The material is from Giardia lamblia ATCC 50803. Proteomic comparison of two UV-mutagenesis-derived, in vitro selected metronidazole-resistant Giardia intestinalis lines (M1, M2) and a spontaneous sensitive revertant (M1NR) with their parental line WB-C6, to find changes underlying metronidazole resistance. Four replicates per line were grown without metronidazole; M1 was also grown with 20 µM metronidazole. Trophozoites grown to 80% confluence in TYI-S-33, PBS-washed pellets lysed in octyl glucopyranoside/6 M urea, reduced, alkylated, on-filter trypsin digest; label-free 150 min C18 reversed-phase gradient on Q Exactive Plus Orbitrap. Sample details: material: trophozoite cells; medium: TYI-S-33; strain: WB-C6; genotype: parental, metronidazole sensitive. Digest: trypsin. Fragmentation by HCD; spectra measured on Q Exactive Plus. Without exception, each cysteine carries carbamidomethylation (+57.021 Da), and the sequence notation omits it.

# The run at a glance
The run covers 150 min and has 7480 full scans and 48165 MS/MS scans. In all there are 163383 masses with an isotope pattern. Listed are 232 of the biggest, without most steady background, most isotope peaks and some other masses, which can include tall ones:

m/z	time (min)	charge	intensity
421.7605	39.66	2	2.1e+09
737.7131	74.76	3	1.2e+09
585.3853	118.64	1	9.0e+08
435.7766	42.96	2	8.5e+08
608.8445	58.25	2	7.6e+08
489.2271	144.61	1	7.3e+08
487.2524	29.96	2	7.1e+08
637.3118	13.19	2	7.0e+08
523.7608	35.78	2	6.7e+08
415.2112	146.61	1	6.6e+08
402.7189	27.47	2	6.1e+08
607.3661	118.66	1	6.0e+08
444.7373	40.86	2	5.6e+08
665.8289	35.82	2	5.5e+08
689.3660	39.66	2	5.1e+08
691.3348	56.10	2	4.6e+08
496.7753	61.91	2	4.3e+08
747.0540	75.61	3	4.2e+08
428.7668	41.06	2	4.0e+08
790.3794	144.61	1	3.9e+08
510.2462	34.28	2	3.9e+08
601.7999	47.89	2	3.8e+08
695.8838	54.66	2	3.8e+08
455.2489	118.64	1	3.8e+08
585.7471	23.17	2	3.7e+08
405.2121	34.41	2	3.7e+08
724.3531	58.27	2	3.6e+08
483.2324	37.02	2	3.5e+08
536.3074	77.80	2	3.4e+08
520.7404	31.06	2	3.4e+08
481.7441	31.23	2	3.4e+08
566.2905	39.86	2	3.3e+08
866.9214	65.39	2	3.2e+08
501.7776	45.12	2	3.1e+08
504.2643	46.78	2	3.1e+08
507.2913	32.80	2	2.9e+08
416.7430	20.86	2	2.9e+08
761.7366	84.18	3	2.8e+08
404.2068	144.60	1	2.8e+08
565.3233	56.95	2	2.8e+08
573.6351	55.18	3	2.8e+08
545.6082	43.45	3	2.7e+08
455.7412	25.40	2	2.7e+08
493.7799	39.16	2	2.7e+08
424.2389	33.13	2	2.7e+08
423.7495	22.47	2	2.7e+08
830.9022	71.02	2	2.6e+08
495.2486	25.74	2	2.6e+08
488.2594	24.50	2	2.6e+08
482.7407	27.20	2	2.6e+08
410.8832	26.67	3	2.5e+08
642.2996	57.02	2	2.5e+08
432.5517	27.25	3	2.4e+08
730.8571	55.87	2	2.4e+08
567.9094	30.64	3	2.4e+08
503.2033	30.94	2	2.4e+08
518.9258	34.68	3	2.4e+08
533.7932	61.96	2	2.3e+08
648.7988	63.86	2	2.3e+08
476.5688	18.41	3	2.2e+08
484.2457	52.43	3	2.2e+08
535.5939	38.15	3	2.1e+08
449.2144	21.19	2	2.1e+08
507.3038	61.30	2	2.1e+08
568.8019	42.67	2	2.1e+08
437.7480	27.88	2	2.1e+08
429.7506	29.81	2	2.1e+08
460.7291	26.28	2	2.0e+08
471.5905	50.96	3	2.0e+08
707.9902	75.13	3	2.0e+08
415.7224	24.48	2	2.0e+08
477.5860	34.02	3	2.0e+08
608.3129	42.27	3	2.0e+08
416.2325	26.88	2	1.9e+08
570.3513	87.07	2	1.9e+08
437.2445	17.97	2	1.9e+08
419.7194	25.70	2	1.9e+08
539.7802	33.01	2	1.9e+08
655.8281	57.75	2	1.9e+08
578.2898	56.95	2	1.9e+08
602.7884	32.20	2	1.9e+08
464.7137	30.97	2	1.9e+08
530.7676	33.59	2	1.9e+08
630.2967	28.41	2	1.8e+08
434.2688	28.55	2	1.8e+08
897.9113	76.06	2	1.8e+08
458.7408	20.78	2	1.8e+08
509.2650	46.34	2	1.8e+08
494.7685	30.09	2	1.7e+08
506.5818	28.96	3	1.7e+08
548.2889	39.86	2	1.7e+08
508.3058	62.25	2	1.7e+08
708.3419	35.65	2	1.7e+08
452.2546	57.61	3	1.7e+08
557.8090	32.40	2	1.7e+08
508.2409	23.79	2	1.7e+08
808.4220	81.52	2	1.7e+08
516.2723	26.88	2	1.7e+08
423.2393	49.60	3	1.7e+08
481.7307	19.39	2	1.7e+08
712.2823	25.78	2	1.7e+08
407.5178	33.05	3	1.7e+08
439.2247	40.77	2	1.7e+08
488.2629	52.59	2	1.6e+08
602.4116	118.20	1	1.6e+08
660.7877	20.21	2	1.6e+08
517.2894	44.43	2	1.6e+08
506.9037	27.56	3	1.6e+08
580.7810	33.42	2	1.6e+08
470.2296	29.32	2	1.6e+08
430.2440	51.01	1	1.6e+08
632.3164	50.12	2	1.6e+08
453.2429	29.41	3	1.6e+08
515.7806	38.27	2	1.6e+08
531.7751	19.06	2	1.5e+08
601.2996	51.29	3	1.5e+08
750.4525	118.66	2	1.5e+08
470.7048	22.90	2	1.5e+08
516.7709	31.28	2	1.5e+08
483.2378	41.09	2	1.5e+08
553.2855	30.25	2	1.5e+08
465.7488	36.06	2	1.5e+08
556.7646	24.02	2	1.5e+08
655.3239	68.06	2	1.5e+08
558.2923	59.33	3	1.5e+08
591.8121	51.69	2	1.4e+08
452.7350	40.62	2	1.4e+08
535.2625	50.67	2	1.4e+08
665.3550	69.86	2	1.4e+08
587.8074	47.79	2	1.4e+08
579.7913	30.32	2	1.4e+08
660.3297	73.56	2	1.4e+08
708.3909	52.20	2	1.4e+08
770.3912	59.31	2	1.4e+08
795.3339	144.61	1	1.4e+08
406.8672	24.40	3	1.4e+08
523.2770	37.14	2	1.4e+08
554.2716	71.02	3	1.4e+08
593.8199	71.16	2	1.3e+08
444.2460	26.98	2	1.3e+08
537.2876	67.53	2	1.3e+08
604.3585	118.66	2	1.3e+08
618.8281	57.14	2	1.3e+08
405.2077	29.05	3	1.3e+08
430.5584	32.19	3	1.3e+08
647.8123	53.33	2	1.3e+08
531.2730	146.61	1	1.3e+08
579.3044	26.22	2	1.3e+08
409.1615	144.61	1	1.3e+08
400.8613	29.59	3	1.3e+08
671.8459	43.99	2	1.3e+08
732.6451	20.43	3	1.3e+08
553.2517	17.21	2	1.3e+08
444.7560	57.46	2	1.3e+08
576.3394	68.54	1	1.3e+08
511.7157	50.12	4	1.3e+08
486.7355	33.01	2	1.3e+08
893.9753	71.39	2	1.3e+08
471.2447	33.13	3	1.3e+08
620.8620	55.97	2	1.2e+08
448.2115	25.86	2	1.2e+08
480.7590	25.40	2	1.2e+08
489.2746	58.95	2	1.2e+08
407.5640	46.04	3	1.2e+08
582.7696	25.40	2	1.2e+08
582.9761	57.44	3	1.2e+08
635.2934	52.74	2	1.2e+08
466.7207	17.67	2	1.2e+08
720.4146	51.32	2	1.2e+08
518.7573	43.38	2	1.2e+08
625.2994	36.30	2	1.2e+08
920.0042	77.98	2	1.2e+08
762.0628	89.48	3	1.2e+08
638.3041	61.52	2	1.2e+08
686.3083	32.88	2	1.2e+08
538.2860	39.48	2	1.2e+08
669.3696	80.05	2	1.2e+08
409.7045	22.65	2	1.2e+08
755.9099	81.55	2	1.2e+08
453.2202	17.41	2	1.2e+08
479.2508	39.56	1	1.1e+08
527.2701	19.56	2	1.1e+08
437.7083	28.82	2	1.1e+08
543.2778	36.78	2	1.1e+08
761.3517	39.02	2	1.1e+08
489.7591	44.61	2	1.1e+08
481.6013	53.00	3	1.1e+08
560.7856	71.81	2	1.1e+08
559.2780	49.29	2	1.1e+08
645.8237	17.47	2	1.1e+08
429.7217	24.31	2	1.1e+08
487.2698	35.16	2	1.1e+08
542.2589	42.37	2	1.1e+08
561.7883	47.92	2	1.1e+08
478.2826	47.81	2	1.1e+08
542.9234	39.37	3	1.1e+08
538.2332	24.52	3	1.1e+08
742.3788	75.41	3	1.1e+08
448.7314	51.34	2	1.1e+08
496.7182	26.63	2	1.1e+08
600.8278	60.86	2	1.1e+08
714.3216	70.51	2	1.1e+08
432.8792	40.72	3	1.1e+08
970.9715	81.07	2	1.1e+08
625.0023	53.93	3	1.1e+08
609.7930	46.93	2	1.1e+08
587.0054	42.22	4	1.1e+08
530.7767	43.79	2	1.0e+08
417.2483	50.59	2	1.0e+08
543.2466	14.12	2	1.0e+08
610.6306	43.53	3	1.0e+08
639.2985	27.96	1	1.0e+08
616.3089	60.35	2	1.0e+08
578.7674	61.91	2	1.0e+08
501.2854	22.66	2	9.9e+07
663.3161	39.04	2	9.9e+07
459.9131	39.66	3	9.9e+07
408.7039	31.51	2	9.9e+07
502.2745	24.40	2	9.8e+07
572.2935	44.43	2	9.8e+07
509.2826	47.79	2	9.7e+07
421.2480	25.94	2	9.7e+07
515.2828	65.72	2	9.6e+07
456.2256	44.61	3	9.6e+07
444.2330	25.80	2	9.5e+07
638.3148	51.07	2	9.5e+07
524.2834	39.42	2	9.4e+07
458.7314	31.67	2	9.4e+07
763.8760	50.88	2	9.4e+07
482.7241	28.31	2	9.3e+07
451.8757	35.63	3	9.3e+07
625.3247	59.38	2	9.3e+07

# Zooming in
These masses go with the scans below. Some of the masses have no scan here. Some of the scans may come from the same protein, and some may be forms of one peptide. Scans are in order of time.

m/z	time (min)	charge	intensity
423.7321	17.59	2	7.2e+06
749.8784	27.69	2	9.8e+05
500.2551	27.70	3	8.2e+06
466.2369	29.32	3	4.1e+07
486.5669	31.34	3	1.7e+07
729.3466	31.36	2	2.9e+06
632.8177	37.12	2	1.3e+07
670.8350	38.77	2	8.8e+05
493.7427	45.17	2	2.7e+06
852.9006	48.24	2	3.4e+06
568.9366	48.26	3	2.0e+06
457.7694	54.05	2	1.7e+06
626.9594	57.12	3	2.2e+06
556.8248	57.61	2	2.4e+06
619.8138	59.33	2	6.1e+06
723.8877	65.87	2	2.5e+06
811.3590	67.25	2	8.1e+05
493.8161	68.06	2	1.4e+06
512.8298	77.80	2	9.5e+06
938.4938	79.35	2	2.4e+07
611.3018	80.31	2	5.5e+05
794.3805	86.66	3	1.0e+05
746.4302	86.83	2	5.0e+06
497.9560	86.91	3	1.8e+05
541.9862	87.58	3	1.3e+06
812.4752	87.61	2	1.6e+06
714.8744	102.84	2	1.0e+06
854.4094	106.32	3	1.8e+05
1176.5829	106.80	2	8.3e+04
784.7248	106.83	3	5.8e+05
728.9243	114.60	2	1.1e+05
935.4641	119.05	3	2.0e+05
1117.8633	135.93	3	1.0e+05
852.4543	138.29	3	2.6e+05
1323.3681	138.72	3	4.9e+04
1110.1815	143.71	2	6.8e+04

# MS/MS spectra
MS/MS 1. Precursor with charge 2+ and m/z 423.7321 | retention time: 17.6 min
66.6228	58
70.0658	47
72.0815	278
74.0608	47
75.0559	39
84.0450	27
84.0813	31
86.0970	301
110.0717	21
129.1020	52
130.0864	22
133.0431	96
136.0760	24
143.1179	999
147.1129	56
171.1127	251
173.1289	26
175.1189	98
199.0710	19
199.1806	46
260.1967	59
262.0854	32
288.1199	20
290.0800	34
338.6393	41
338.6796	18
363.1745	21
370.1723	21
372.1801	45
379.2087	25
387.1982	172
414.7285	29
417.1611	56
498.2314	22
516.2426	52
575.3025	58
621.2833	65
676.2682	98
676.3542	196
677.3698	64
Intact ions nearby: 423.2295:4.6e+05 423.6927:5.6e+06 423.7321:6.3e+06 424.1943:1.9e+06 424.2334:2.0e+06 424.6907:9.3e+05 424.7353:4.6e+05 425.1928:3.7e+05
Fragment assignments: y_1 (147.1129), y_2 (260.1967), y_5 (575.3025), y_6 (676.3542), y_6^2 (338.6796), b_2 (171.1127), y_1-H2O (129.1020), y_1-NH3 (130.0864), y_7-H2O^2 (379.2087), a_2 (143.1179), prec-H2O^2 (414.7285), internal TGE (288.1199), internal TGEE (417.1611), immonium V (72.0815), immonium T (74.0608), immonium E-H2O (84.0450), immonium K-NH3 (84.0813), immonium L/I (86.0970)
Best hit: AVTGEEIK (90%)
Source protein: Vacuolar ATP synthase subunit B (GL50803_0012216, A8BPV3)

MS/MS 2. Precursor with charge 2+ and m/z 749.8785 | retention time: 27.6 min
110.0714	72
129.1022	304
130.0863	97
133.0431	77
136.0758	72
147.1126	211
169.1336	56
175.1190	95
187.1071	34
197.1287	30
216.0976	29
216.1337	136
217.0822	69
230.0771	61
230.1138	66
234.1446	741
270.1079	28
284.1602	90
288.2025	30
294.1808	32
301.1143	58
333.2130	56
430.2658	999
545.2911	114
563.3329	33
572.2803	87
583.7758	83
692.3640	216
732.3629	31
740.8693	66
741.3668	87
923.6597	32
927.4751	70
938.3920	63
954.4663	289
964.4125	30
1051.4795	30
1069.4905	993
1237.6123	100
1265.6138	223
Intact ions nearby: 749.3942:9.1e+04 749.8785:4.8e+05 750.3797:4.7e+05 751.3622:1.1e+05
Fragment assignments: y_1 (147.1126), y_2 (234.1446), y_3 (333.2130), y_4 (430.2658), y_5 (545.2911), y_9 (927.4751), y_13^2 (692.3640), b_2 (217.0822), b_5 (572.2803), b_9 (954.4663), b_10 (1069.4905), b_11^2 (583.7758), b_12 (1265.6138), y_1-H2O (129.1022), y_1-NH3 (130.0863), y_2-H2O (216.1337), b_3-H2O (270.1079), b_10-H2O (1051.4795), a_12 (1237.6123), prec-H2O^2 (740.8693), prec-NH3^2 (741.3668), internal PV-CO (169.1336), internal VS (187.1071), internal PV (197.1287), internal PVS (284.1602)
Best hit: DTAQRPIGDDPVSK (99%)
Source protein: Kinesin-3 (GL50803_00112846, A8B518)

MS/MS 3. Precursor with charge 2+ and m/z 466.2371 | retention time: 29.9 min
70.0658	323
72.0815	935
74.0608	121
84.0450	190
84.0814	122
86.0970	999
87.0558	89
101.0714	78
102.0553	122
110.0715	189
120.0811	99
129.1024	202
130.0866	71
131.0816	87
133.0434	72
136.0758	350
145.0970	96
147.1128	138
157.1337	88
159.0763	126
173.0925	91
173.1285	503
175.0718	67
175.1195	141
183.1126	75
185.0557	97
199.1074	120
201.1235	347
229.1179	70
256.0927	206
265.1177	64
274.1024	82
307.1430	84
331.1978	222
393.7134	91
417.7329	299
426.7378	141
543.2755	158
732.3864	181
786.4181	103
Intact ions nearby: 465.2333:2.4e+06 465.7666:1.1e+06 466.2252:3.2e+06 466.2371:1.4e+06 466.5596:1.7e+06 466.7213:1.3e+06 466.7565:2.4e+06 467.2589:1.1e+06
Fragment assignments: y_1 (147.1128), y_3 (331.1978), y_5 (543.2755), b_3 (274.1024), y_1-H2O (129.1024), y_1-NH3 (130.0866), b_2-H2O (185.0557), b_3-H2O (256.0927), a_2 (175.0718), immonium P (70.0658), immonium K-NH3 (84.0814), immonium L/I (86.0970)
Best hit: DSALPDPSK picked at isotope +2 (98%)
Source protein: Kinesin-3 (GL50803_00112846, A8B518)

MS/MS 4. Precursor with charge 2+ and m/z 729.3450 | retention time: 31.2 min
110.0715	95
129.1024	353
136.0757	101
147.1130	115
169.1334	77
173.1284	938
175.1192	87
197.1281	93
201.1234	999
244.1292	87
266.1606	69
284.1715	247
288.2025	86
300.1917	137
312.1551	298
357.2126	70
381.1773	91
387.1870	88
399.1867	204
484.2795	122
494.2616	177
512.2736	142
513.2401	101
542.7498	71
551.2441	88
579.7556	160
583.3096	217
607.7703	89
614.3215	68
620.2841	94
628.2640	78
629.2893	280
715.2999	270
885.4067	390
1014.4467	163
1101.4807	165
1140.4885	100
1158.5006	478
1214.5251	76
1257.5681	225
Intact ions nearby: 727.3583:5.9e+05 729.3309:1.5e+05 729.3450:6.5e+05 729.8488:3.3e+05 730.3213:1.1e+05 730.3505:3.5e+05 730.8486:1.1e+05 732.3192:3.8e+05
Fragment assignments: y_1 (147.1130), y_2 (284.1715), y_4 (513.2401), y_5 (628.2640), y_6 (715.2999), y_8 (885.4067), y_9 (1014.4467), y_10 (1101.4807), y_10^2 (551.2441), y_11 (1158.5006), y_11^2 (579.7556), y_12 (1257.5681), y_12^2 (629.2893), b_2 (201.1234), b_3 (300.1917), b_4 (357.2126), y_1-H2O (129.1024), y_2-H2O (266.1606), y_11-H2O (1140.4885), y_12-H2O^2 (620.2841), a_2 (173.1284), internal VGS (244.1292), internal SEGL (387.1870), immonium H (110.0715)
Best hit: SIVGSEGLSDNDHK (99%)
Source protein: Vacuolar ATP synthase subunit B (GL50803_0012216, A8BPV3)

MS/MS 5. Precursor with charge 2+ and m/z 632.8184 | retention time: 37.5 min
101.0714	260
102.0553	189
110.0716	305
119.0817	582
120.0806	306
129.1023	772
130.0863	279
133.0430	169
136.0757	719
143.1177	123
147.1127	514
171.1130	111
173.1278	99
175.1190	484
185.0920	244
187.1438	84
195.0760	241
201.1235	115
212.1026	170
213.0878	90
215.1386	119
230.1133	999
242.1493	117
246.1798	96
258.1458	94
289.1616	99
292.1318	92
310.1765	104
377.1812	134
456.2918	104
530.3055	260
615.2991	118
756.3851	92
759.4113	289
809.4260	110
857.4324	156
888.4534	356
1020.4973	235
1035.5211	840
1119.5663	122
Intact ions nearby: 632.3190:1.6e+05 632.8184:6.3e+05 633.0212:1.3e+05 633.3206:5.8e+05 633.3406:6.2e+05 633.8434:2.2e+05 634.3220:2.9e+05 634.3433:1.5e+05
Fragment assignments: y_1 (175.1190), y_2 (289.1616), y_5 (530.3055), y_7 (759.4113), y_8 (888.4534), y_9 (1035.5211), b_2 (230.1133), b_3 (377.1812), b_2-H2O (212.1026), b_2-NH3 (213.0878), internal GAL (242.1493), immonium Q (101.0714), immonium E (102.0553), immonium F (120.0806)
Best hit: TQFEQTGALNR (99%)
Source protein: Vacuolar ATP synthase subunit B (GL50803_0012216, A8BPV3)

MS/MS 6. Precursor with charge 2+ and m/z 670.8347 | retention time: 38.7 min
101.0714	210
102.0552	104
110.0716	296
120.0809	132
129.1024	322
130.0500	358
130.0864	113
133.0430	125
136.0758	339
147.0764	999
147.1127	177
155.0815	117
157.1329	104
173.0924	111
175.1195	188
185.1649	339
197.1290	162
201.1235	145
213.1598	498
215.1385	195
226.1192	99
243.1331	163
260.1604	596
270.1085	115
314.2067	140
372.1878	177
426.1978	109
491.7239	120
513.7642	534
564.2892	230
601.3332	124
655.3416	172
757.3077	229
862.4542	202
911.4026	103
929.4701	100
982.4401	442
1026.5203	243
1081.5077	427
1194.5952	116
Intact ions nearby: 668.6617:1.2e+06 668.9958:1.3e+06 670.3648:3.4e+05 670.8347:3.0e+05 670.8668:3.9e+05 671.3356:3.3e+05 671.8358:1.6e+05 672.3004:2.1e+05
Fragment assignments: y_1 (147.0764), y_2 (260.1604), b_2 (213.1598), b_8 (911.4026), b_9 (982.4401), b_9^2 (491.7239), b_10 (1081.5077), b_11 (1194.5952), y_1-NH3 (130.0500), y_2-NH3 (243.1331), a_2 (185.1649), a_3 (314.2067), immonium Q (101.0714), immonium E (102.0552), immonium H (110.0716), immonium C(cam) (133.0430)
Best hit: VLECHGSQAVLQ (85%)
Source protein: Vacuolar ATP synthase subunit B (GL50803_0012216, A8BPV3)

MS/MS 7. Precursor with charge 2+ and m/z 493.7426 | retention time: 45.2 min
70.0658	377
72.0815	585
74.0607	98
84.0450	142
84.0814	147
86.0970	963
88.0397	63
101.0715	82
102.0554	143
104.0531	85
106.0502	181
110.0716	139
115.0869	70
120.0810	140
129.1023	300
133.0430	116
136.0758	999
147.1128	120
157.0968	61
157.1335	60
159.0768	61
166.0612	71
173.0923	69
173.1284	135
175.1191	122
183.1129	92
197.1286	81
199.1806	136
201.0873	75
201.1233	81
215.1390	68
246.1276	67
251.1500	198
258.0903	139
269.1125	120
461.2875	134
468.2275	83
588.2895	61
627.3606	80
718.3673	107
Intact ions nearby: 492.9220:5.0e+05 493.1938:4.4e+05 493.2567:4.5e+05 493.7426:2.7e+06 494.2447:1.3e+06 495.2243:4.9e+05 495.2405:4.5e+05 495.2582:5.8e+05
Fragment assignments: y_1 (106.0502), y_2 (269.1125), b_2 (251.1500), b_4 (461.2875), b_6 (718.3673), y_1-H2O (88.0397), internal PC (258.0903), internal PLPC (468.2275), immonium P (70.0658), immonium L/I (86.0970), immonium H (110.0716), immonium C(cam) (133.0430), immonium Y (136.0758)
Best hit: IHPLPCYS (55%)
Source protein: Vacuolar ATP synthase subunit B (GL50803_0012216, A8BPV3), if the peptide is right

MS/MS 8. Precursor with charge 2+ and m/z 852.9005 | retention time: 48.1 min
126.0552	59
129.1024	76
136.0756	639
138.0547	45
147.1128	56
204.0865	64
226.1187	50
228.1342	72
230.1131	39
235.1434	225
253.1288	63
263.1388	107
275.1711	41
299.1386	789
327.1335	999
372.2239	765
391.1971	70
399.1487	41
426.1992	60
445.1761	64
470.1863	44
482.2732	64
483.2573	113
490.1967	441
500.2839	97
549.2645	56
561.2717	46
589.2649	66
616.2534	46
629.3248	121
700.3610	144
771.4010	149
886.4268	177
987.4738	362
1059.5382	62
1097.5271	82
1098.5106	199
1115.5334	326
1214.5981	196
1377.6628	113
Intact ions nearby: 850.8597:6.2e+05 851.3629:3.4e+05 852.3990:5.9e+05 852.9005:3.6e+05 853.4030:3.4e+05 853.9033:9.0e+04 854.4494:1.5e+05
Fragment assignments: y_1 (147.1128), y_3 (275.1711), y_4 (372.2239), y_5 (500.2839), y_6 (629.3248), y_7 (700.3610), y_8 (771.4010), y_9 (886.4268), y_10 (987.4738), y_11 (1115.5334), y_12 (1214.5981), y_13 (1377.6628), b_2 (327.1335), b_3 (490.1967), b_4 (589.2649), y_1-H2O (129.1024), y_5-NH3 (483.2573), y_11-H2O (1097.5271), y_11-NH3 (1098.5106), y_11-H2O^2 (549.2645), a_2 (299.1386), a_4 (561.2717), internal QP (226.1187), internal VQ (228.1342), internal QT (230.1131), internal YV-CO (235.1434), internal YV (263.1388), internal YVQ (391.1971), internal YYV (426.1992), immonium Y (136.0756)
Best hit: YYYVQTDAAEQPGAK picked at isotope +1 (99%)
Source protein: Vacuolar ATP synthase subunit B (GL50803_0012216, A8BPV3)

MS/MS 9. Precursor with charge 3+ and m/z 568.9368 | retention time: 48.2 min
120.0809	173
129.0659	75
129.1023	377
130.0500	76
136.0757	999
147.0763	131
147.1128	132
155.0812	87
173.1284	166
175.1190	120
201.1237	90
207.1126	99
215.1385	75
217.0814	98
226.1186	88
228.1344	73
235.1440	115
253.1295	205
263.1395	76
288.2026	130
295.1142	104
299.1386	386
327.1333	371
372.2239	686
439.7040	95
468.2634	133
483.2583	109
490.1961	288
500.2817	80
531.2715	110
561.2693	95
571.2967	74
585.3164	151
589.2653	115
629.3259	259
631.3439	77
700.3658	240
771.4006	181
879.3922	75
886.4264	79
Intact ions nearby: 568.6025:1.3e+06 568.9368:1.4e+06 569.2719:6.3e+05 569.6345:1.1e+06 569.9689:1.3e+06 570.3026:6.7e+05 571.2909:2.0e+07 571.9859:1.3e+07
Fragment assignments: y_1 (147.1128), y_4 (372.2239), y_5 (500.2817), y_6 (629.3259), y_7 (700.3658), y_8 (771.4006), y_9 (886.4264), b_2 (327.1333), b_3 (490.1961), b_4 (589.2653), y_1-H2O (129.1023), y_2-NH3 (201.1237), y_5-NH3 (483.2583), a_2 (299.1386), a_4 (561.2693), internal GA (129.0659), internal PG (155.0812), internal TD (217.0814), internal QP (226.1186), internal VQ (228.1344), internal YV-CO (235.1440), internal YV (263.1395), immonium Y (136.0757)
Best hit: YYYVQTDAAEQPGAK picked at isotope +1 (99%)
Source protein: Vacuolar ATP synthase subunit B (GL50803_0012216, A8BPV3)

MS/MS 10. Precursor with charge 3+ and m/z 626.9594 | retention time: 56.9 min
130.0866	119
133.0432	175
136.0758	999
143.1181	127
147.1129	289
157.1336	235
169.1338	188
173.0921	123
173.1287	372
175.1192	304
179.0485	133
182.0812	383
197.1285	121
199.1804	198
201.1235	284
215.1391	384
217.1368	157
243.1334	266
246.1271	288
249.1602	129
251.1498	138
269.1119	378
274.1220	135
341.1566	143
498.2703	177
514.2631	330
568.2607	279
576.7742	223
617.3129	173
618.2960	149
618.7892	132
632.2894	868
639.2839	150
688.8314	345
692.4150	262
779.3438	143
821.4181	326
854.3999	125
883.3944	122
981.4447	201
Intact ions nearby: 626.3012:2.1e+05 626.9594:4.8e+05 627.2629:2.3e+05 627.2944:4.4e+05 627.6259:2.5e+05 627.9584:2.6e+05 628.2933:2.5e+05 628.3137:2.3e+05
Fragment assignments: y_1 (182.0812), y_2 (269.1119), b_5 (639.2839), b_10^2 (568.2607), b_11^2 (632.2894), b_12^2 (688.8314), immonium Y (136.0758)
Best hit: TREDHPDVANQLYASY (90%)
Source protein: Vacuolar ATP synthase subunit B (GL50803_0012216, A8BPV3)

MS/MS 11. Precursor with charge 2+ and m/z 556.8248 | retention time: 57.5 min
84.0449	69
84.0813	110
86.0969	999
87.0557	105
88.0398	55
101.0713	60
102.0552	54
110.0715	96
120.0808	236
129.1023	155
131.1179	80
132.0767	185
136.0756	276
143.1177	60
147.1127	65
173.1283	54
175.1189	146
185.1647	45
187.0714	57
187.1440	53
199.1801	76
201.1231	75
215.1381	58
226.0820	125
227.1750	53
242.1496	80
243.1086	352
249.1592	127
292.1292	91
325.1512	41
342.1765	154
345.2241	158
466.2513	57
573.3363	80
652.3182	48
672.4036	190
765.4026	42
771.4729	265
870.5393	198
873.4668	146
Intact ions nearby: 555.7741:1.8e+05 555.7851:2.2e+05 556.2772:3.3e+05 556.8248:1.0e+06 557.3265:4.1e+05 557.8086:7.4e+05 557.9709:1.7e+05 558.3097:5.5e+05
Fragment assignments: y_1 (175.1189), y_3 (345.2241), y_5 (573.3363), y_6 (672.4036), y_7 (771.4729), y_8 (870.5393), b_2 (243.1086), b_3 (342.1765), b_2-NH3 (226.0820), b_3-NH3 (325.1512), a_1 (87.0557), immonium Q-NH3 (84.0449), immonium L/I (86.0969), immonium D (88.0398), immonium Q (101.0713)
Best hit: NQVVVIDGLR (99%)
Source protein: Uncharacterized protein (GL50803_00112893, A8BXC6)

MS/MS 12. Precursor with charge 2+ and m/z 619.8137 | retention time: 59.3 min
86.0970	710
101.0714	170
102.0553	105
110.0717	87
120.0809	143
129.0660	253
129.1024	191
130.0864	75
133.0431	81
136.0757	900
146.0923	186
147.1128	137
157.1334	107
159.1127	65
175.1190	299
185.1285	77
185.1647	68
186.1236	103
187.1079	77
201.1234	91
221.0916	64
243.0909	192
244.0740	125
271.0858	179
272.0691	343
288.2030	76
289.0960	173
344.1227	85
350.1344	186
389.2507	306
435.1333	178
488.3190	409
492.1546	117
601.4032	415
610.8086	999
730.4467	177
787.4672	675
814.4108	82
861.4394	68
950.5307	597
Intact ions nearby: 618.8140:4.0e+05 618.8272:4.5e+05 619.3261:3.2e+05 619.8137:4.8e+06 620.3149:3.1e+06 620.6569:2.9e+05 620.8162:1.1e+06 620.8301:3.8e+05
Fragment assignments: y_1 (175.1190), y_2 (288.2030), y_3 (389.2507), y_4 (488.3190), y_5 (601.4032), y_6 (730.4467), y_7 (787.4672), y_8 (950.5307), b_2 (289.0960), b_2-H2O (271.0858), b_2-NH3 (272.0691), b_3-NH3 (435.1333), b_4-NH3 (492.1546), a_1 (101.0714), prec-H2O^2 (610.8086), internal VT (201.1234), internal YG (221.0916), internal YGE (350.1344), immonium L/I (86.0970), immonium E (102.0553), immonium C(cam) (133.0431), immonium Y (136.0757)
Best hit: QCYGEIVTLR (99%)
Source protein: Vacuolar ATP synthase subunit B (GL50803_0012216, A8BPV3)

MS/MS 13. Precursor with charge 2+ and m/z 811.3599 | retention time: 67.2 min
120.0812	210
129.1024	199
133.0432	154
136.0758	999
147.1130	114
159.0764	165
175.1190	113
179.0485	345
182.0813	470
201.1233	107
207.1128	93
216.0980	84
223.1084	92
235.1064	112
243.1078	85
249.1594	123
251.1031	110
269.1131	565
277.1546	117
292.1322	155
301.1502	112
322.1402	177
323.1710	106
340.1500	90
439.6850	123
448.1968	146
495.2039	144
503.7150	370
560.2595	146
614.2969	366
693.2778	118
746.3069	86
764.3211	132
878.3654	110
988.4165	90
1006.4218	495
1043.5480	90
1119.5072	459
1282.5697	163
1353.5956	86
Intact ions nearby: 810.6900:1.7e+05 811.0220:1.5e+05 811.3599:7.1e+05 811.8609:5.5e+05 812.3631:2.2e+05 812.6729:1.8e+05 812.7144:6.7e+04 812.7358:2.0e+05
Relative to scan 10, the neutral mass is about 257.15 Da lighter. Shared peaks include that scan's y_1 and y_2. Moved by the same mass, divided by the ion's charge: that scan's b_10^2 to 439.6850 (b_8^2 here), b_11^2 to 503.7150 (b_9^2 here), b_12^2 to 560.2595 (b_10^2 here).
Fragment assignments: y_1 (182.0813), y_2 (269.1131), y_3 (340.1500), b_6 (693.2778), b_7 (764.3211), b_8 (878.3654), b_8^2 (439.6850), b_9 (1006.4218), b_9^2 (503.7150), b_10 (1119.5072), b_10^2 (560.2595), b_11 (1282.5697), b_12 (1353.5956), y_2-H2O (251.1031), y_3-H2O (322.1402), b_7-H2O (746.3069), b_9-H2O (988.4165), b_9-NH3^2 (495.2039), internal AS (159.0764), internal YA-CO (207.1128), internal YA (235.1064), internal NQ (243.1078), internal LY-CO (249.1594), internal LY (277.1546), immonium Y (136.0758)
Best hit: EDHPDVANQLYASY (99%)
Source protein: Vacuolar ATP synthase subunit B (GL50803_0012216, A8BPV3)

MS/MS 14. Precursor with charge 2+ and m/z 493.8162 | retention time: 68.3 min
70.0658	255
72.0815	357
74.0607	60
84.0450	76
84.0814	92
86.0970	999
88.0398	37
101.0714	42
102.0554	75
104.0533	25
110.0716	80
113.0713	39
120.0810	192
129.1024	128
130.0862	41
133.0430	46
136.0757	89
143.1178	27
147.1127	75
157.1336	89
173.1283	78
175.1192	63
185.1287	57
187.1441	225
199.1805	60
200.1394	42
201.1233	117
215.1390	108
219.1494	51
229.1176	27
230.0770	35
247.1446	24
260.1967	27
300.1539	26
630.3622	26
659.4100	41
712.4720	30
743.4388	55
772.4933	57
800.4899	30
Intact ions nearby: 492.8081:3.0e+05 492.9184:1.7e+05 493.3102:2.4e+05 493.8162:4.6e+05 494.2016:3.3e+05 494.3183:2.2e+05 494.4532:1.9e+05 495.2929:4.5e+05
Fragment assignments: y_1 (147.1127), y_2 (260.1967), y_6 (659.4100), y_7 (772.4933), b_2 (215.1390), y_1-H2O (129.1024), y_1-NH3 (130.0862), a_1 (74.0607), a_2 (187.1441), immonium Q-NH3 (84.0450), immonium K-NH3 (84.0814), immonium L/I (86.0970), immonium Q (101.0714)
Best hit: TLLGTIQLK (99%)
Source protein: Uncharacterized protein (GL50803_00112893, A8BXC6)

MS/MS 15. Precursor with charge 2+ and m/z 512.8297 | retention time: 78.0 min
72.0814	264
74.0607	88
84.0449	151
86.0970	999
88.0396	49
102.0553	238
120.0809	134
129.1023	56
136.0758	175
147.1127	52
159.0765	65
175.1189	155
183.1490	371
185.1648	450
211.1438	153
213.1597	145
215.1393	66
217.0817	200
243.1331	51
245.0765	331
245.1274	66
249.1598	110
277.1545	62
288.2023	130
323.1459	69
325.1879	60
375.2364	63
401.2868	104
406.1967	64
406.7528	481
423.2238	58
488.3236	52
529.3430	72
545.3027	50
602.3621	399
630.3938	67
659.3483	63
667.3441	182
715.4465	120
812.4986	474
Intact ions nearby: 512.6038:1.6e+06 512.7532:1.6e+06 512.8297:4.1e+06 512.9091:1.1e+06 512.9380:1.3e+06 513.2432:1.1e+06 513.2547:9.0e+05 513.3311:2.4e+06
Fragment assignments: y_1 (175.1189), y_3 (375.2364), y_4 (488.3236), y_5 (602.3621), y_6 (715.4465), y_7 (812.4986), y_7^2 (406.7528), b_2 (213.1597), y_2-NH3 (245.1274), a_2 (185.1648), internal LP-CO (183.1490), internal LP (211.1438), internal PIN (325.1879), immonium V (72.0814), immonium L/I (86.0970)
Best hit: VLPINLLSR (99%)
Source protein: Vacuolar ATP synthase subunit B (GL50803_0012216, A8BPV3)
Probably co-isolated: IYELEEETQILR (3+, m/z 512.60): b_2 (277.1545), y_2 (288.2023), y_3 (401.2868), b_3 (406.1967), y_4 (529.3430), y_5 (630.3938)

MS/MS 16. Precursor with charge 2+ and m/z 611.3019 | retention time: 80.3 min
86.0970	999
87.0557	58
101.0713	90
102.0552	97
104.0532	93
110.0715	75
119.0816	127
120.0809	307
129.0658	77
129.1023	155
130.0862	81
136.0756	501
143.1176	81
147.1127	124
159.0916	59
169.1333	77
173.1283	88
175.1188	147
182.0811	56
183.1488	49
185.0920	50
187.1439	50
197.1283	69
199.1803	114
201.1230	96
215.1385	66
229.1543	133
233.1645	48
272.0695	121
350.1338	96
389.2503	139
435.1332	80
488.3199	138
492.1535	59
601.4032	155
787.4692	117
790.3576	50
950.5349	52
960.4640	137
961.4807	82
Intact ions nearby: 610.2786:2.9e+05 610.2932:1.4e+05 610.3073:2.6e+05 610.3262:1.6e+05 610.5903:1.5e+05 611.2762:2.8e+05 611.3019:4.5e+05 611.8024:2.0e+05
Relative to scan 12, this peptide measures about 17.02 Da lighter. Recurring here: that scan's y_1, y_3, y_4, y_5, y_7 and y_8. Shifted by that mass: that scan's b_2 to 272.0695.
Fragment assignments: y_1 (175.1188), y_3 (389.2503), y_4 (488.3199), y_5 (601.4032), y_7 (787.4692), y_8 (950.5349), b_2 (272.0695), b_3 (435.1332), b_4 (492.1535), internal VT-CO (173.1283), internal TL-CO (187.1439), internal TL-H2O (197.1283), internal VT (201.1230), internal TL (215.1385), internal YGE (350.1338), immonium L/I (86.0970), immonium Q (101.0713), immonium E (102.0552), immonium Y (136.0756)
Best hit: [-17.0265]-QCYGEIVTLR (99%)
Source protein: Vacuolar ATP synthase subunit B (GL50803_0012216, A8BPV3)

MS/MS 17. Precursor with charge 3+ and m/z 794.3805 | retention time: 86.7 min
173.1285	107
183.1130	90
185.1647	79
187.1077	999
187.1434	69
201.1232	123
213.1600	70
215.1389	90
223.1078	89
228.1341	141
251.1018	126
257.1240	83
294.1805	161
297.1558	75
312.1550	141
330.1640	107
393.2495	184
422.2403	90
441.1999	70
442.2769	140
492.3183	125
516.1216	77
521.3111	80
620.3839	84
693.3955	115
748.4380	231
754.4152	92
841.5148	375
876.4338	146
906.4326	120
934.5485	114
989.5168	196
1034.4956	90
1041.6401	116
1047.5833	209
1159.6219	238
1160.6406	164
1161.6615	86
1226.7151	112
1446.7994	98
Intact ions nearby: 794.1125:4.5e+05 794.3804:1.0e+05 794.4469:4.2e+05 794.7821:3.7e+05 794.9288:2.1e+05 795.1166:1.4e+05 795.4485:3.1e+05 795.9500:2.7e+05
Fragment assignments: none
Best hit: unknown

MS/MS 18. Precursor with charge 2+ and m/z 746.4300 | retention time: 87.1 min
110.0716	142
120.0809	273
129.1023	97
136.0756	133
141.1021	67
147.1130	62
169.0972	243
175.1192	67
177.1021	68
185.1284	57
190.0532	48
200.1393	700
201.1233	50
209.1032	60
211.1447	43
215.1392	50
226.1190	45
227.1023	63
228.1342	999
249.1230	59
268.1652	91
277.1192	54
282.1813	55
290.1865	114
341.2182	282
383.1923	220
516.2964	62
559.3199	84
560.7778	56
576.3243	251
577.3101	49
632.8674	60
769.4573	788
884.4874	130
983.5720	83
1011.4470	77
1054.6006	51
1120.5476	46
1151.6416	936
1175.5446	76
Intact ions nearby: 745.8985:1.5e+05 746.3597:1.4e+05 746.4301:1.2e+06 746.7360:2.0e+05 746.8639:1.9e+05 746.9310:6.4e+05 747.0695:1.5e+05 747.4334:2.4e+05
Fragment assignments: y_1 (175.1192), y_5 (559.3199), y_7 (769.4573), y_8 (884.4874), y_11 (1151.6416), y_11^2 (576.3243), y_12^2 (632.8674), b_2 (228.1342), b_3 (341.2182), a_2 (200.1393), internal PA-CO (141.1021), internal PA (169.0972), internal SL (201.1233), internal IP (211.1447), internal PAV (268.1652), internal IPA (282.1813), internal PAVD (383.1923)
Best hit: NIIPAVDPLPSLSR (99%)
Source protein: Vacuolar ATP synthase subunit B (GL50803_0012216, A8BPV3)

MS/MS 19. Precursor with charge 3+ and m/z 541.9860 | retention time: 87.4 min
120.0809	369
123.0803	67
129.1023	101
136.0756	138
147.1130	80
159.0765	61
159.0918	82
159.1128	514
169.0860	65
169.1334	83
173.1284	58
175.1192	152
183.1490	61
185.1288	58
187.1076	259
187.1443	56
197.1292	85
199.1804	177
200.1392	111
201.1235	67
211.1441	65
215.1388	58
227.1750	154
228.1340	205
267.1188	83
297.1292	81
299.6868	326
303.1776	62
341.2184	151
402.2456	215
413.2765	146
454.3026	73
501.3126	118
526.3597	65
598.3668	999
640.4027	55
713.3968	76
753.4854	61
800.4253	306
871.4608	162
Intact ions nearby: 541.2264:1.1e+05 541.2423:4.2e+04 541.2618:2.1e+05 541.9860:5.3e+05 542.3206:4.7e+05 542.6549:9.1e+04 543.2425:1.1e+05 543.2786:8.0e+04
Fragment assignments: y_1 (175.1192), y_2 (303.1776), y_3 (402.2456), y_4 (501.3126), y_5 (598.3668), y_5^2 (299.6868), y_6 (713.3968), y_7 (800.4253), y_8 (871.4608), b_2 (187.1076), b_4 (413.2765), b_5 (526.3597), b_6 (640.4027), b_7 (753.4854), a_2 (159.1128), internal AS (159.0765), internal PV-CO (169.1334), internal LA (185.1288), internal PV (197.1292), internal IL-CO (199.1804), internal LN-CO (200.1392), internal IL (227.1750), internal LN (228.1340), internal LLN (341.2184), internal ILLN (454.3026)
Best hit: SVILLNLASDPVVQR (99%)
Source protein: Vacuolar ATP synthase subunit B (GL50803_0012216, A8BPV3)

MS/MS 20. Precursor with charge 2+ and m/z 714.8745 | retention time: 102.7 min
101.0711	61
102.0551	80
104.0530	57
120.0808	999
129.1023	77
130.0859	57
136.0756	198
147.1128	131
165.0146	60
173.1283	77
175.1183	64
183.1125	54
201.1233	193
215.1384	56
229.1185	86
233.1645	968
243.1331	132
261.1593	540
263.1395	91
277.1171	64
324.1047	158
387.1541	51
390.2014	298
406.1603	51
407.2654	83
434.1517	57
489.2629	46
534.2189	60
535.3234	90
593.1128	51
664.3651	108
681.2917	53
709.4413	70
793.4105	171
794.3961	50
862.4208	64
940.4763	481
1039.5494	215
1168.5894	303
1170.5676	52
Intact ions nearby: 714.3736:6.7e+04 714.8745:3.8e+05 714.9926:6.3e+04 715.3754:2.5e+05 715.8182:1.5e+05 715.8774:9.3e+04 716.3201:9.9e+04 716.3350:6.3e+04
Fragment assignments: y_1 (147.1128), y_3 (407.2654), y_4 (535.3234), y_5 (664.3651), y_6 (793.4105), y_7 (940.4763), y_8 (1039.5494), y_9 (1168.5894), b_2 (261.1593), b_3 (390.2014), y_1-H2O (129.1023), y_1-NH3 (130.0859), a_2 (233.1645), internal EV-CO (201.1233), internal LE-CO (215.1384), internal EV (229.1185), internal LE (243.1331), internal FE (277.1171), internal FEE (406.1603), internal FEEQ (534.2189), immonium Q (101.0711), immonium E (102.0551), immonium F (120.0808)
Best hit: FLEVFEEQFLK (99%)
Source protein: Vacuolar ATP synthase subunit B (GL50803_0012216, A8BPV3)

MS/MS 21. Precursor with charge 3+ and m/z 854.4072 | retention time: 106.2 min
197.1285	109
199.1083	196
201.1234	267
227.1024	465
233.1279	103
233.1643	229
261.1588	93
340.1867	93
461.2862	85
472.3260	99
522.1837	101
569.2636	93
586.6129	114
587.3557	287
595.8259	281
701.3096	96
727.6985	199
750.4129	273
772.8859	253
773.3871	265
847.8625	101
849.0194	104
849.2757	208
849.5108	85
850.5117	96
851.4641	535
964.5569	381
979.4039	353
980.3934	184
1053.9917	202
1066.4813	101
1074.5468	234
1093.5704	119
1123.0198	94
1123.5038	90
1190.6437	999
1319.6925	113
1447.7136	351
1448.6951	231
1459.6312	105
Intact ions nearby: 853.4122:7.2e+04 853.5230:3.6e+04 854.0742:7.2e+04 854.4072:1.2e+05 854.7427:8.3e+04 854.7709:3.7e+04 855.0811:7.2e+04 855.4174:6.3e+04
Fragment assignments: y_4 (472.3260), y_5 (587.3557), y_6 (750.4129), y_7 (851.4641), y_8 (964.5569), y_9 (1093.5704), y_10 (1190.6437), y_10^2 (595.8259), y_11 (1319.6925), b_6 (701.3096), b_8 (979.4039), b_5-NH3 (569.2636), internal EP-CO (199.1083), internal SL (201.1234), internal EP (227.1024), internal PEI (340.1867), internal QDYD (522.1837)
Best hit: QSLEQDYDYVEPEITYDLALR picked at isotope +1 (99%)
Source protein: Kinesin-3 (GL50803_00112846, A8B518)

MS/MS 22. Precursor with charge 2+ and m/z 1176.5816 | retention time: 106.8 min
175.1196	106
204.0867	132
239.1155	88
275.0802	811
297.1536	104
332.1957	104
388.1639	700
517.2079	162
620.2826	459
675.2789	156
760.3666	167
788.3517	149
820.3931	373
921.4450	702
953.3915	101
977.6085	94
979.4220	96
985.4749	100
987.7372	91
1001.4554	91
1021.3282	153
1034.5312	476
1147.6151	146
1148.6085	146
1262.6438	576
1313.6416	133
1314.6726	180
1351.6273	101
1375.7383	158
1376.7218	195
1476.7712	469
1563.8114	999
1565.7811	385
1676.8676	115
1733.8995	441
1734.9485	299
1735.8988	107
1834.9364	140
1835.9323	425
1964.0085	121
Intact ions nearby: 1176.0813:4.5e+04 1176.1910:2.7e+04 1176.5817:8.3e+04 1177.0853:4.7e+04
Fragment assignments: y_3 (332.1957), y_5 (620.2826), y_7 (820.3931), y_8 (921.4450), y_9 (1034.5312), y_10 (1147.6151), y_11 (1262.6438), y_12 (1375.7383), y_13 (1476.7712), y_14 (1563.8114), y_15 (1676.8676), y_16 (1733.8995), y_17 (1834.9364), y_18 (1964.0085), b_2 (275.0802), b_3 (388.1639), b_4 (517.2079), b_6 (675.2789), b_7 (788.3517), a_7 (760.3666), y_10 13C (1148.6085), y_17 13C (1835.9323)
Best hit: NCLETGISTIDILTSICQGQK picked at isotope +1 (99%)
Source protein: Vacuolar ATP synthase subunit B (GL50803_0012216, A8BPV3)

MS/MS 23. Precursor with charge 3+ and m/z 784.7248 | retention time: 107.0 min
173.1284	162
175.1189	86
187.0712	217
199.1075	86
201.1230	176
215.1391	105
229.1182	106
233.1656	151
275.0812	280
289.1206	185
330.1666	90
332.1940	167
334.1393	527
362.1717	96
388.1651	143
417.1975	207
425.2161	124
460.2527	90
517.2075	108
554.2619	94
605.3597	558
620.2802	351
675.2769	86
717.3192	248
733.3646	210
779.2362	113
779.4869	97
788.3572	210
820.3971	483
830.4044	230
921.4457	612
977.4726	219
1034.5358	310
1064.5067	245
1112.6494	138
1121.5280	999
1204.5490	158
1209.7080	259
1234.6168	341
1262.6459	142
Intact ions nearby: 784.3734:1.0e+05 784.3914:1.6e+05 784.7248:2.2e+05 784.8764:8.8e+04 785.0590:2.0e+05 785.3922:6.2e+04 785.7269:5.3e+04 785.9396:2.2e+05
Fragment assignments: y_3 (332.1940), y_4 (460.2527), y_5 (620.2802), y_6 (733.3646), y_7 (820.3971), y_8 (921.4457), y_9 (1034.5358), y_11 (1262.6459), b_2 (275.0812), b_3 (388.1651), b_4 (517.2075), b_6 (675.2769), b_7 (788.3572), b_11 (1204.5490), internal TID (330.1666), internal STID (417.1975)
Best hit: NCLETGISTIDILTSICQGQK picked at isotope +1 (99%)
Source protein: Vacuolar ATP synthase subunit B (GL50803_0012216, A8BPV3)

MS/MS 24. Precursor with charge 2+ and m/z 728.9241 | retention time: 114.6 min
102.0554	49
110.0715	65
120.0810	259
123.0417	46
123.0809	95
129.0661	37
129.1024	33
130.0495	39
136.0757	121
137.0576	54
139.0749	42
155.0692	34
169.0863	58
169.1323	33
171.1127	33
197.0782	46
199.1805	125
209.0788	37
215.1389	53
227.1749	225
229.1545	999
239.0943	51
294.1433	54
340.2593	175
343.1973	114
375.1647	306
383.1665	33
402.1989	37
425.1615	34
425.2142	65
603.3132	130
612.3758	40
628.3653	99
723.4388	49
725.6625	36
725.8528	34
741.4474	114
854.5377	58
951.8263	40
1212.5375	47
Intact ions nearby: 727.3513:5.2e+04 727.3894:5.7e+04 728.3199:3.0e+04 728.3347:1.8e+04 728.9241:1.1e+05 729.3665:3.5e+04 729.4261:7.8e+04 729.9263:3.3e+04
Fragment assignments: y_2 (229.1545), y_3 (343.1973), y_5 (603.3132), b_2 (227.1749), b_3 (340.2593), b_8 (741.4474), b_9 (854.5377), b_8-H2O (723.4388), a_2 (199.1805), internal GL (171.1127), internal PYN (375.1647), immonium Y (136.0757)
Best hit: ILLLSGSGLPYNPL (90%)
Source protein: Vacuolar ATP synthase subunit B (GL50803_0012216, A8BPV3)

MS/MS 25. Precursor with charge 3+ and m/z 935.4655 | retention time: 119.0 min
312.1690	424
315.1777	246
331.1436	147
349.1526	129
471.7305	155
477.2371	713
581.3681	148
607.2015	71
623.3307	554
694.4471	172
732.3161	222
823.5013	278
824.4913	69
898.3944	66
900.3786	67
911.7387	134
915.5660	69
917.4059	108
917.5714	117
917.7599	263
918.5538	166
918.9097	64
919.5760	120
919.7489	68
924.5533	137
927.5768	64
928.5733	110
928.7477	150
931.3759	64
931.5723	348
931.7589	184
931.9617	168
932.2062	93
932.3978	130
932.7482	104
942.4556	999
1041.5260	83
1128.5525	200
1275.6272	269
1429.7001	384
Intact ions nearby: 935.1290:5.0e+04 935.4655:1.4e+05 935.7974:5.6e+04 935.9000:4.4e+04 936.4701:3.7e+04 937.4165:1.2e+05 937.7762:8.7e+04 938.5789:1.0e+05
Fragment assignments: y_6 (732.3161), y_8 (942.4556), y_8^2 (471.7305), y_9 (1041.5260), y_10 (1128.5525), y_11 (1275.6272), b_6 (581.3681), b_7 (694.4471), b_8 (823.5013), b_9 (924.5533), b_13 (1429.7001)
Best hit: IPLSGLLETCETDVFSVPIYDYSGK picked at isotope +1 (90%)
Source protein: Kinesin-3 (GL50803_00112846, A8B518)

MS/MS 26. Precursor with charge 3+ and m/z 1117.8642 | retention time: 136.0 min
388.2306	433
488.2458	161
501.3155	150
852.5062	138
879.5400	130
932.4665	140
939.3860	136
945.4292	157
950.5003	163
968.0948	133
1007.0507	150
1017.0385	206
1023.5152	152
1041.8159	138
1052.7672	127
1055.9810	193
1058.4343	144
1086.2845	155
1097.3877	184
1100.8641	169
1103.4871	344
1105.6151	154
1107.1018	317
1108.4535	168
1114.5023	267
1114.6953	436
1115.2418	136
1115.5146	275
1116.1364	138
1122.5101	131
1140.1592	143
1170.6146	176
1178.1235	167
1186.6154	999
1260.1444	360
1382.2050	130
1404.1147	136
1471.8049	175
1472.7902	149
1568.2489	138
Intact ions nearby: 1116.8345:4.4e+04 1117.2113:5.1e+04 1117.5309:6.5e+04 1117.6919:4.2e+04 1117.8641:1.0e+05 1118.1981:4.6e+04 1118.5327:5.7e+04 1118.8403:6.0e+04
Fragment assignments: y_4 (388.2306), y_5 (501.3155), y_8 (852.5062), y_13 (1471.8049), y_17^2 (950.5003), y_18^2 (1007.0507), y_21^2 (1186.6154), y_22^2 (1260.1444)
Best hit: DLEDDDEFPFDLEADIYNQTLTHLIGVGR picked at isotope +1 (90%)
Source protein: Kinesin-3 (GL50803_00112846, A8B518)

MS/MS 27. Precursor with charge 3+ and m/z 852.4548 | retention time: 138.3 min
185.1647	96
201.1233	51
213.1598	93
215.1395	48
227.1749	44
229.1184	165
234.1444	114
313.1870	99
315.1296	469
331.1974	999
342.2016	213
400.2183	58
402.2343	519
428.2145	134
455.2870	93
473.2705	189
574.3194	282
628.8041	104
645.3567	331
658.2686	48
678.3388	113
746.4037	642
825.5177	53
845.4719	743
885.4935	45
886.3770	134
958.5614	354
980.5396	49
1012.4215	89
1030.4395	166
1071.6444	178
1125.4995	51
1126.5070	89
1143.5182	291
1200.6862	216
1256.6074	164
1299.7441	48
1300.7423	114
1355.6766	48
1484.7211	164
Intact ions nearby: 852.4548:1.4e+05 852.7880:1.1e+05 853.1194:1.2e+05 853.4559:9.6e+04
Fragment assignments: y_2 (234.1444), y_3 (331.1974), y_4 (402.2343), y_5 (473.2705), y_6 (574.3194), y_7 (645.3567), y_8 (746.4037), y_9 (845.4719), y_10 (958.5614), y_11 (1071.6444), y_12 (1200.6862), y_13 (1299.7441), b_3 (315.1296), b_4 (428.2145), b_6 (658.2686), b_8 (886.3770), b_10 (1030.4395), b_11 (1143.5182), b_12 (1256.6074), b_13 (1355.6766), b_14 (1484.7211), y_3-H2O (313.1870), b_10-H2O (1012.4215), b_11-H2O (1125.4995), a_4 (400.2183), internal LV-CO (185.1647), internal LS (201.1233), internal LV (213.1598), internal IL (227.1749), internal ID (229.1184), internal LVE (342.2016), internal ILVE (455.2870)
Best hit: ADQIDDDLSGILVEILVTATAAPSK (99%)
Source protein: Kinesin-3 (GL50803_00112846, A8B518)

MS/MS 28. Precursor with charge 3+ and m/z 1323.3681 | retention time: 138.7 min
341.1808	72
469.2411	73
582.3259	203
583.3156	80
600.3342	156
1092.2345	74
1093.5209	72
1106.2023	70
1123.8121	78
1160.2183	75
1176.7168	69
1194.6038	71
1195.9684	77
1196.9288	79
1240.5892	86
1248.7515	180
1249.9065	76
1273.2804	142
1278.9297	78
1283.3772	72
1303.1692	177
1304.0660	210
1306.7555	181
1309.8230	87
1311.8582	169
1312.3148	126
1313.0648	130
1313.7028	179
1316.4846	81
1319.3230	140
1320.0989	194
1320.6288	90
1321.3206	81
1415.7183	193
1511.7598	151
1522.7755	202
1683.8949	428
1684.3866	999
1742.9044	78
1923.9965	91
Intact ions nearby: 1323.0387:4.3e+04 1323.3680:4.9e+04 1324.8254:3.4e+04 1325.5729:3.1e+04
Fragment assignments: y_13 (1511.7598), y_17 (1923.9965), y_25^2 (1415.7183), y_27^2 (1522.7755), y_30^2 (1684.3866), b_6 (600.3342), b_4-H2O (341.1808), b_5-H2O (469.2411), b_6-H2O (582.3259), b_6-NH3 (583.3156)
Best hit: GSITQIPLITLPN[+0.9840]DDITHIIADLSAFITEGQIFQDR picked at isotope +1 (45%); or GSITQIPLITLPNDDITHIIADLSAFITEGQIFQDR picked at isotope +2 (15%)
Source protein: Vacuolar ATP synthase subunit B (GL50803_0012216, A8BPV3), if the peptide is right

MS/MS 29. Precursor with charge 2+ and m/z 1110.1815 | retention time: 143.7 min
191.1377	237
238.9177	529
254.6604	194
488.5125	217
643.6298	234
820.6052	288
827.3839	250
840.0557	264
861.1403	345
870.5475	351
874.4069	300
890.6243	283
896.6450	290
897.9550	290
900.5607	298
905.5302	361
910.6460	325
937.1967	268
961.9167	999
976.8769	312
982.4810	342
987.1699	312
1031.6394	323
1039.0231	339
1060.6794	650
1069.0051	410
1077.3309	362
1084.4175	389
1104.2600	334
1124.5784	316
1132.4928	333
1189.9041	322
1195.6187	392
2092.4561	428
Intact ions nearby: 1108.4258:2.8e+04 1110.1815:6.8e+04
Fragment assignments: none
Best hit: no reliable match

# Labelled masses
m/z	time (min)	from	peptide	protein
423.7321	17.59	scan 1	AVTGEEIK	Vacuolar ATP synthase subunit B (A8BPV3)
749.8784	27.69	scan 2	DTAQRPIGDDPVSK	Kinesin-3 (A8B518)
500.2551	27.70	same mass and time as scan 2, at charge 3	DTAQRPIGDDPVSK	Kinesin-3 (A8B518)
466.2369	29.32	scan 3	DSALPDPSK picked at isotope +2	Kinesin-3 (A8B518)
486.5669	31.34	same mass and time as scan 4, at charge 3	SIVGSEGLSDNDHK	Vacuolar ATP synthase subunit B (A8BPV3)
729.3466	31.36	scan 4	SIVGSEGLSDNDHK	Vacuolar ATP synthase subunit B (A8BPV3)
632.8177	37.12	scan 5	TQFEQTGALNR	Vacuolar ATP synthase subunit B (A8BPV3)
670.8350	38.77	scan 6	VLECHGSQAVLQ	Vacuolar ATP synthase subunit B (A8BPV3)
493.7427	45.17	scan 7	IHPLPCYS (uncertain)	Vacuolar ATP synthase subunit B (A8BPV3), if the peptide is right
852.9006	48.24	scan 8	YYYVQTDAAEQPGAK picked at isotope +1	Vacuolar ATP synthase subunit B (A8BPV3)
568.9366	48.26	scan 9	YYYVQTDAAEQPGAK picked at isotope +1	Vacuolar ATP synthase subunit B (A8BPV3)
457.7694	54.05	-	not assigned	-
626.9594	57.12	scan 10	TREDHPDVANQLYASY	Vacuolar ATP synthase subunit B (A8BPV3)
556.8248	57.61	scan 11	NQVVVIDGLR	Uncharacterized protein (A8BXC6)
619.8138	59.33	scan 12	QCYGEIVTLR	Vacuolar ATP synthase subunit B (A8BPV3)
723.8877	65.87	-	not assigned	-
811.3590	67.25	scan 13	EDHPDVANQLYASY	Vacuolar ATP synthase subunit B (A8BPV3)
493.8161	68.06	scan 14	TLLGTIQLK	Uncharacterized protein (A8BXC6)
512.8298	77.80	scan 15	VLPINLLSR	Vacuolar ATP synthase subunit B (A8BPV3)
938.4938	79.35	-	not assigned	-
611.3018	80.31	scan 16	[-17.0265]-QCYGEIVTLR	Vacuolar ATP synthase subunit B (A8BPV3)
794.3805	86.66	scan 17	not assigned	-
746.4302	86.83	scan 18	NIIPAVDPLPSLSR	Vacuolar ATP synthase subunit B (A8BPV3)
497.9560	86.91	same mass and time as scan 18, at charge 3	NIIPAVDPLPSLSR	Vacuolar ATP synthase subunit B (A8BPV3)
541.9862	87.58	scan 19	SVILLNLASDPVVQR	Vacuolar ATP synthase subunit B (A8BPV3)
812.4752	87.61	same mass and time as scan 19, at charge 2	SVILLNLASDPVVQR	Vacuolar ATP synthase subunit B (A8BPV3)
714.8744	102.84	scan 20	FLEVFEEQFLK	Vacuolar ATP synthase subunit B (A8BPV3)
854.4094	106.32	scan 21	QSLEQDYDYVEPEITYDLALR picked at isotope +1	Kinesin-3 (A8B518)
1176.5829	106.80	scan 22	NCLETGISTIDILTSICQGQK picked at isotope +1	Vacuolar ATP synthase subunit B (A8BPV3)
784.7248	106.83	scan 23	NCLETGISTIDILTSICQGQK picked at isotope +1	Vacuolar ATP synthase subunit B (A8BPV3)
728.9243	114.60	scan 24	ILLLSGSGLPYNPL	Vacuolar ATP synthase subunit B (A8BPV3)
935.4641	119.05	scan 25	IPLSGLLETCETDVFSVPIYDYSGK picked at isotope +1	Kinesin-3 (A8B518)
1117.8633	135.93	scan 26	DLEDDDEFPFDLEADIYNQTLTHLIGVGR picked at isotope +1	Kinesin-3 (A8B518)
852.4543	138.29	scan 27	ADQIDDDLSGILVEILVTATAAPSK	Kinesin-3 (A8B518)
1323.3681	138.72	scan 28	GSITQIPLITLPN[+0.9840]DDITHIIADLSAFITEGQIFQDR picked at isotope +1 (only a guess)	Vacuolar ATP synthase subunit B (A8BPV3), if the peptide is right
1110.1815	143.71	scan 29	not assigned	-

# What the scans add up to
- Scans 1, 4, 5, 6, 8, 9, 10, 12, 13, 15, 16, 18, 19, 20, 22, 23 and 24: 14 peptides of Vacuolar ATP synthase subunit B (GL50803_0012216, A8BPV3). These scans cover residues 38-47, 58-69, 140-174, 191-198, 224-249, 365-378, 389-404, 415-428, 432-442, 464-472 and 481-495 of its 497 residues. Scans 7 and 28 may belong here too.
- Scans 2, 3, 21, 25, 26 and 27: 6 peptides of Kinesin-3 (GL50803_00112846, A8B518). These scans cover residues 598-618, 629-642, 751-775, 824-877 and 1041-1049 of its 1095 residues.
- Scans 11 and 14: 2 peptides of Uncharacterized protein (GL50803_00112893, A8BXC6). These scans cover residues 74-83 and 219-227 of its 239 residues.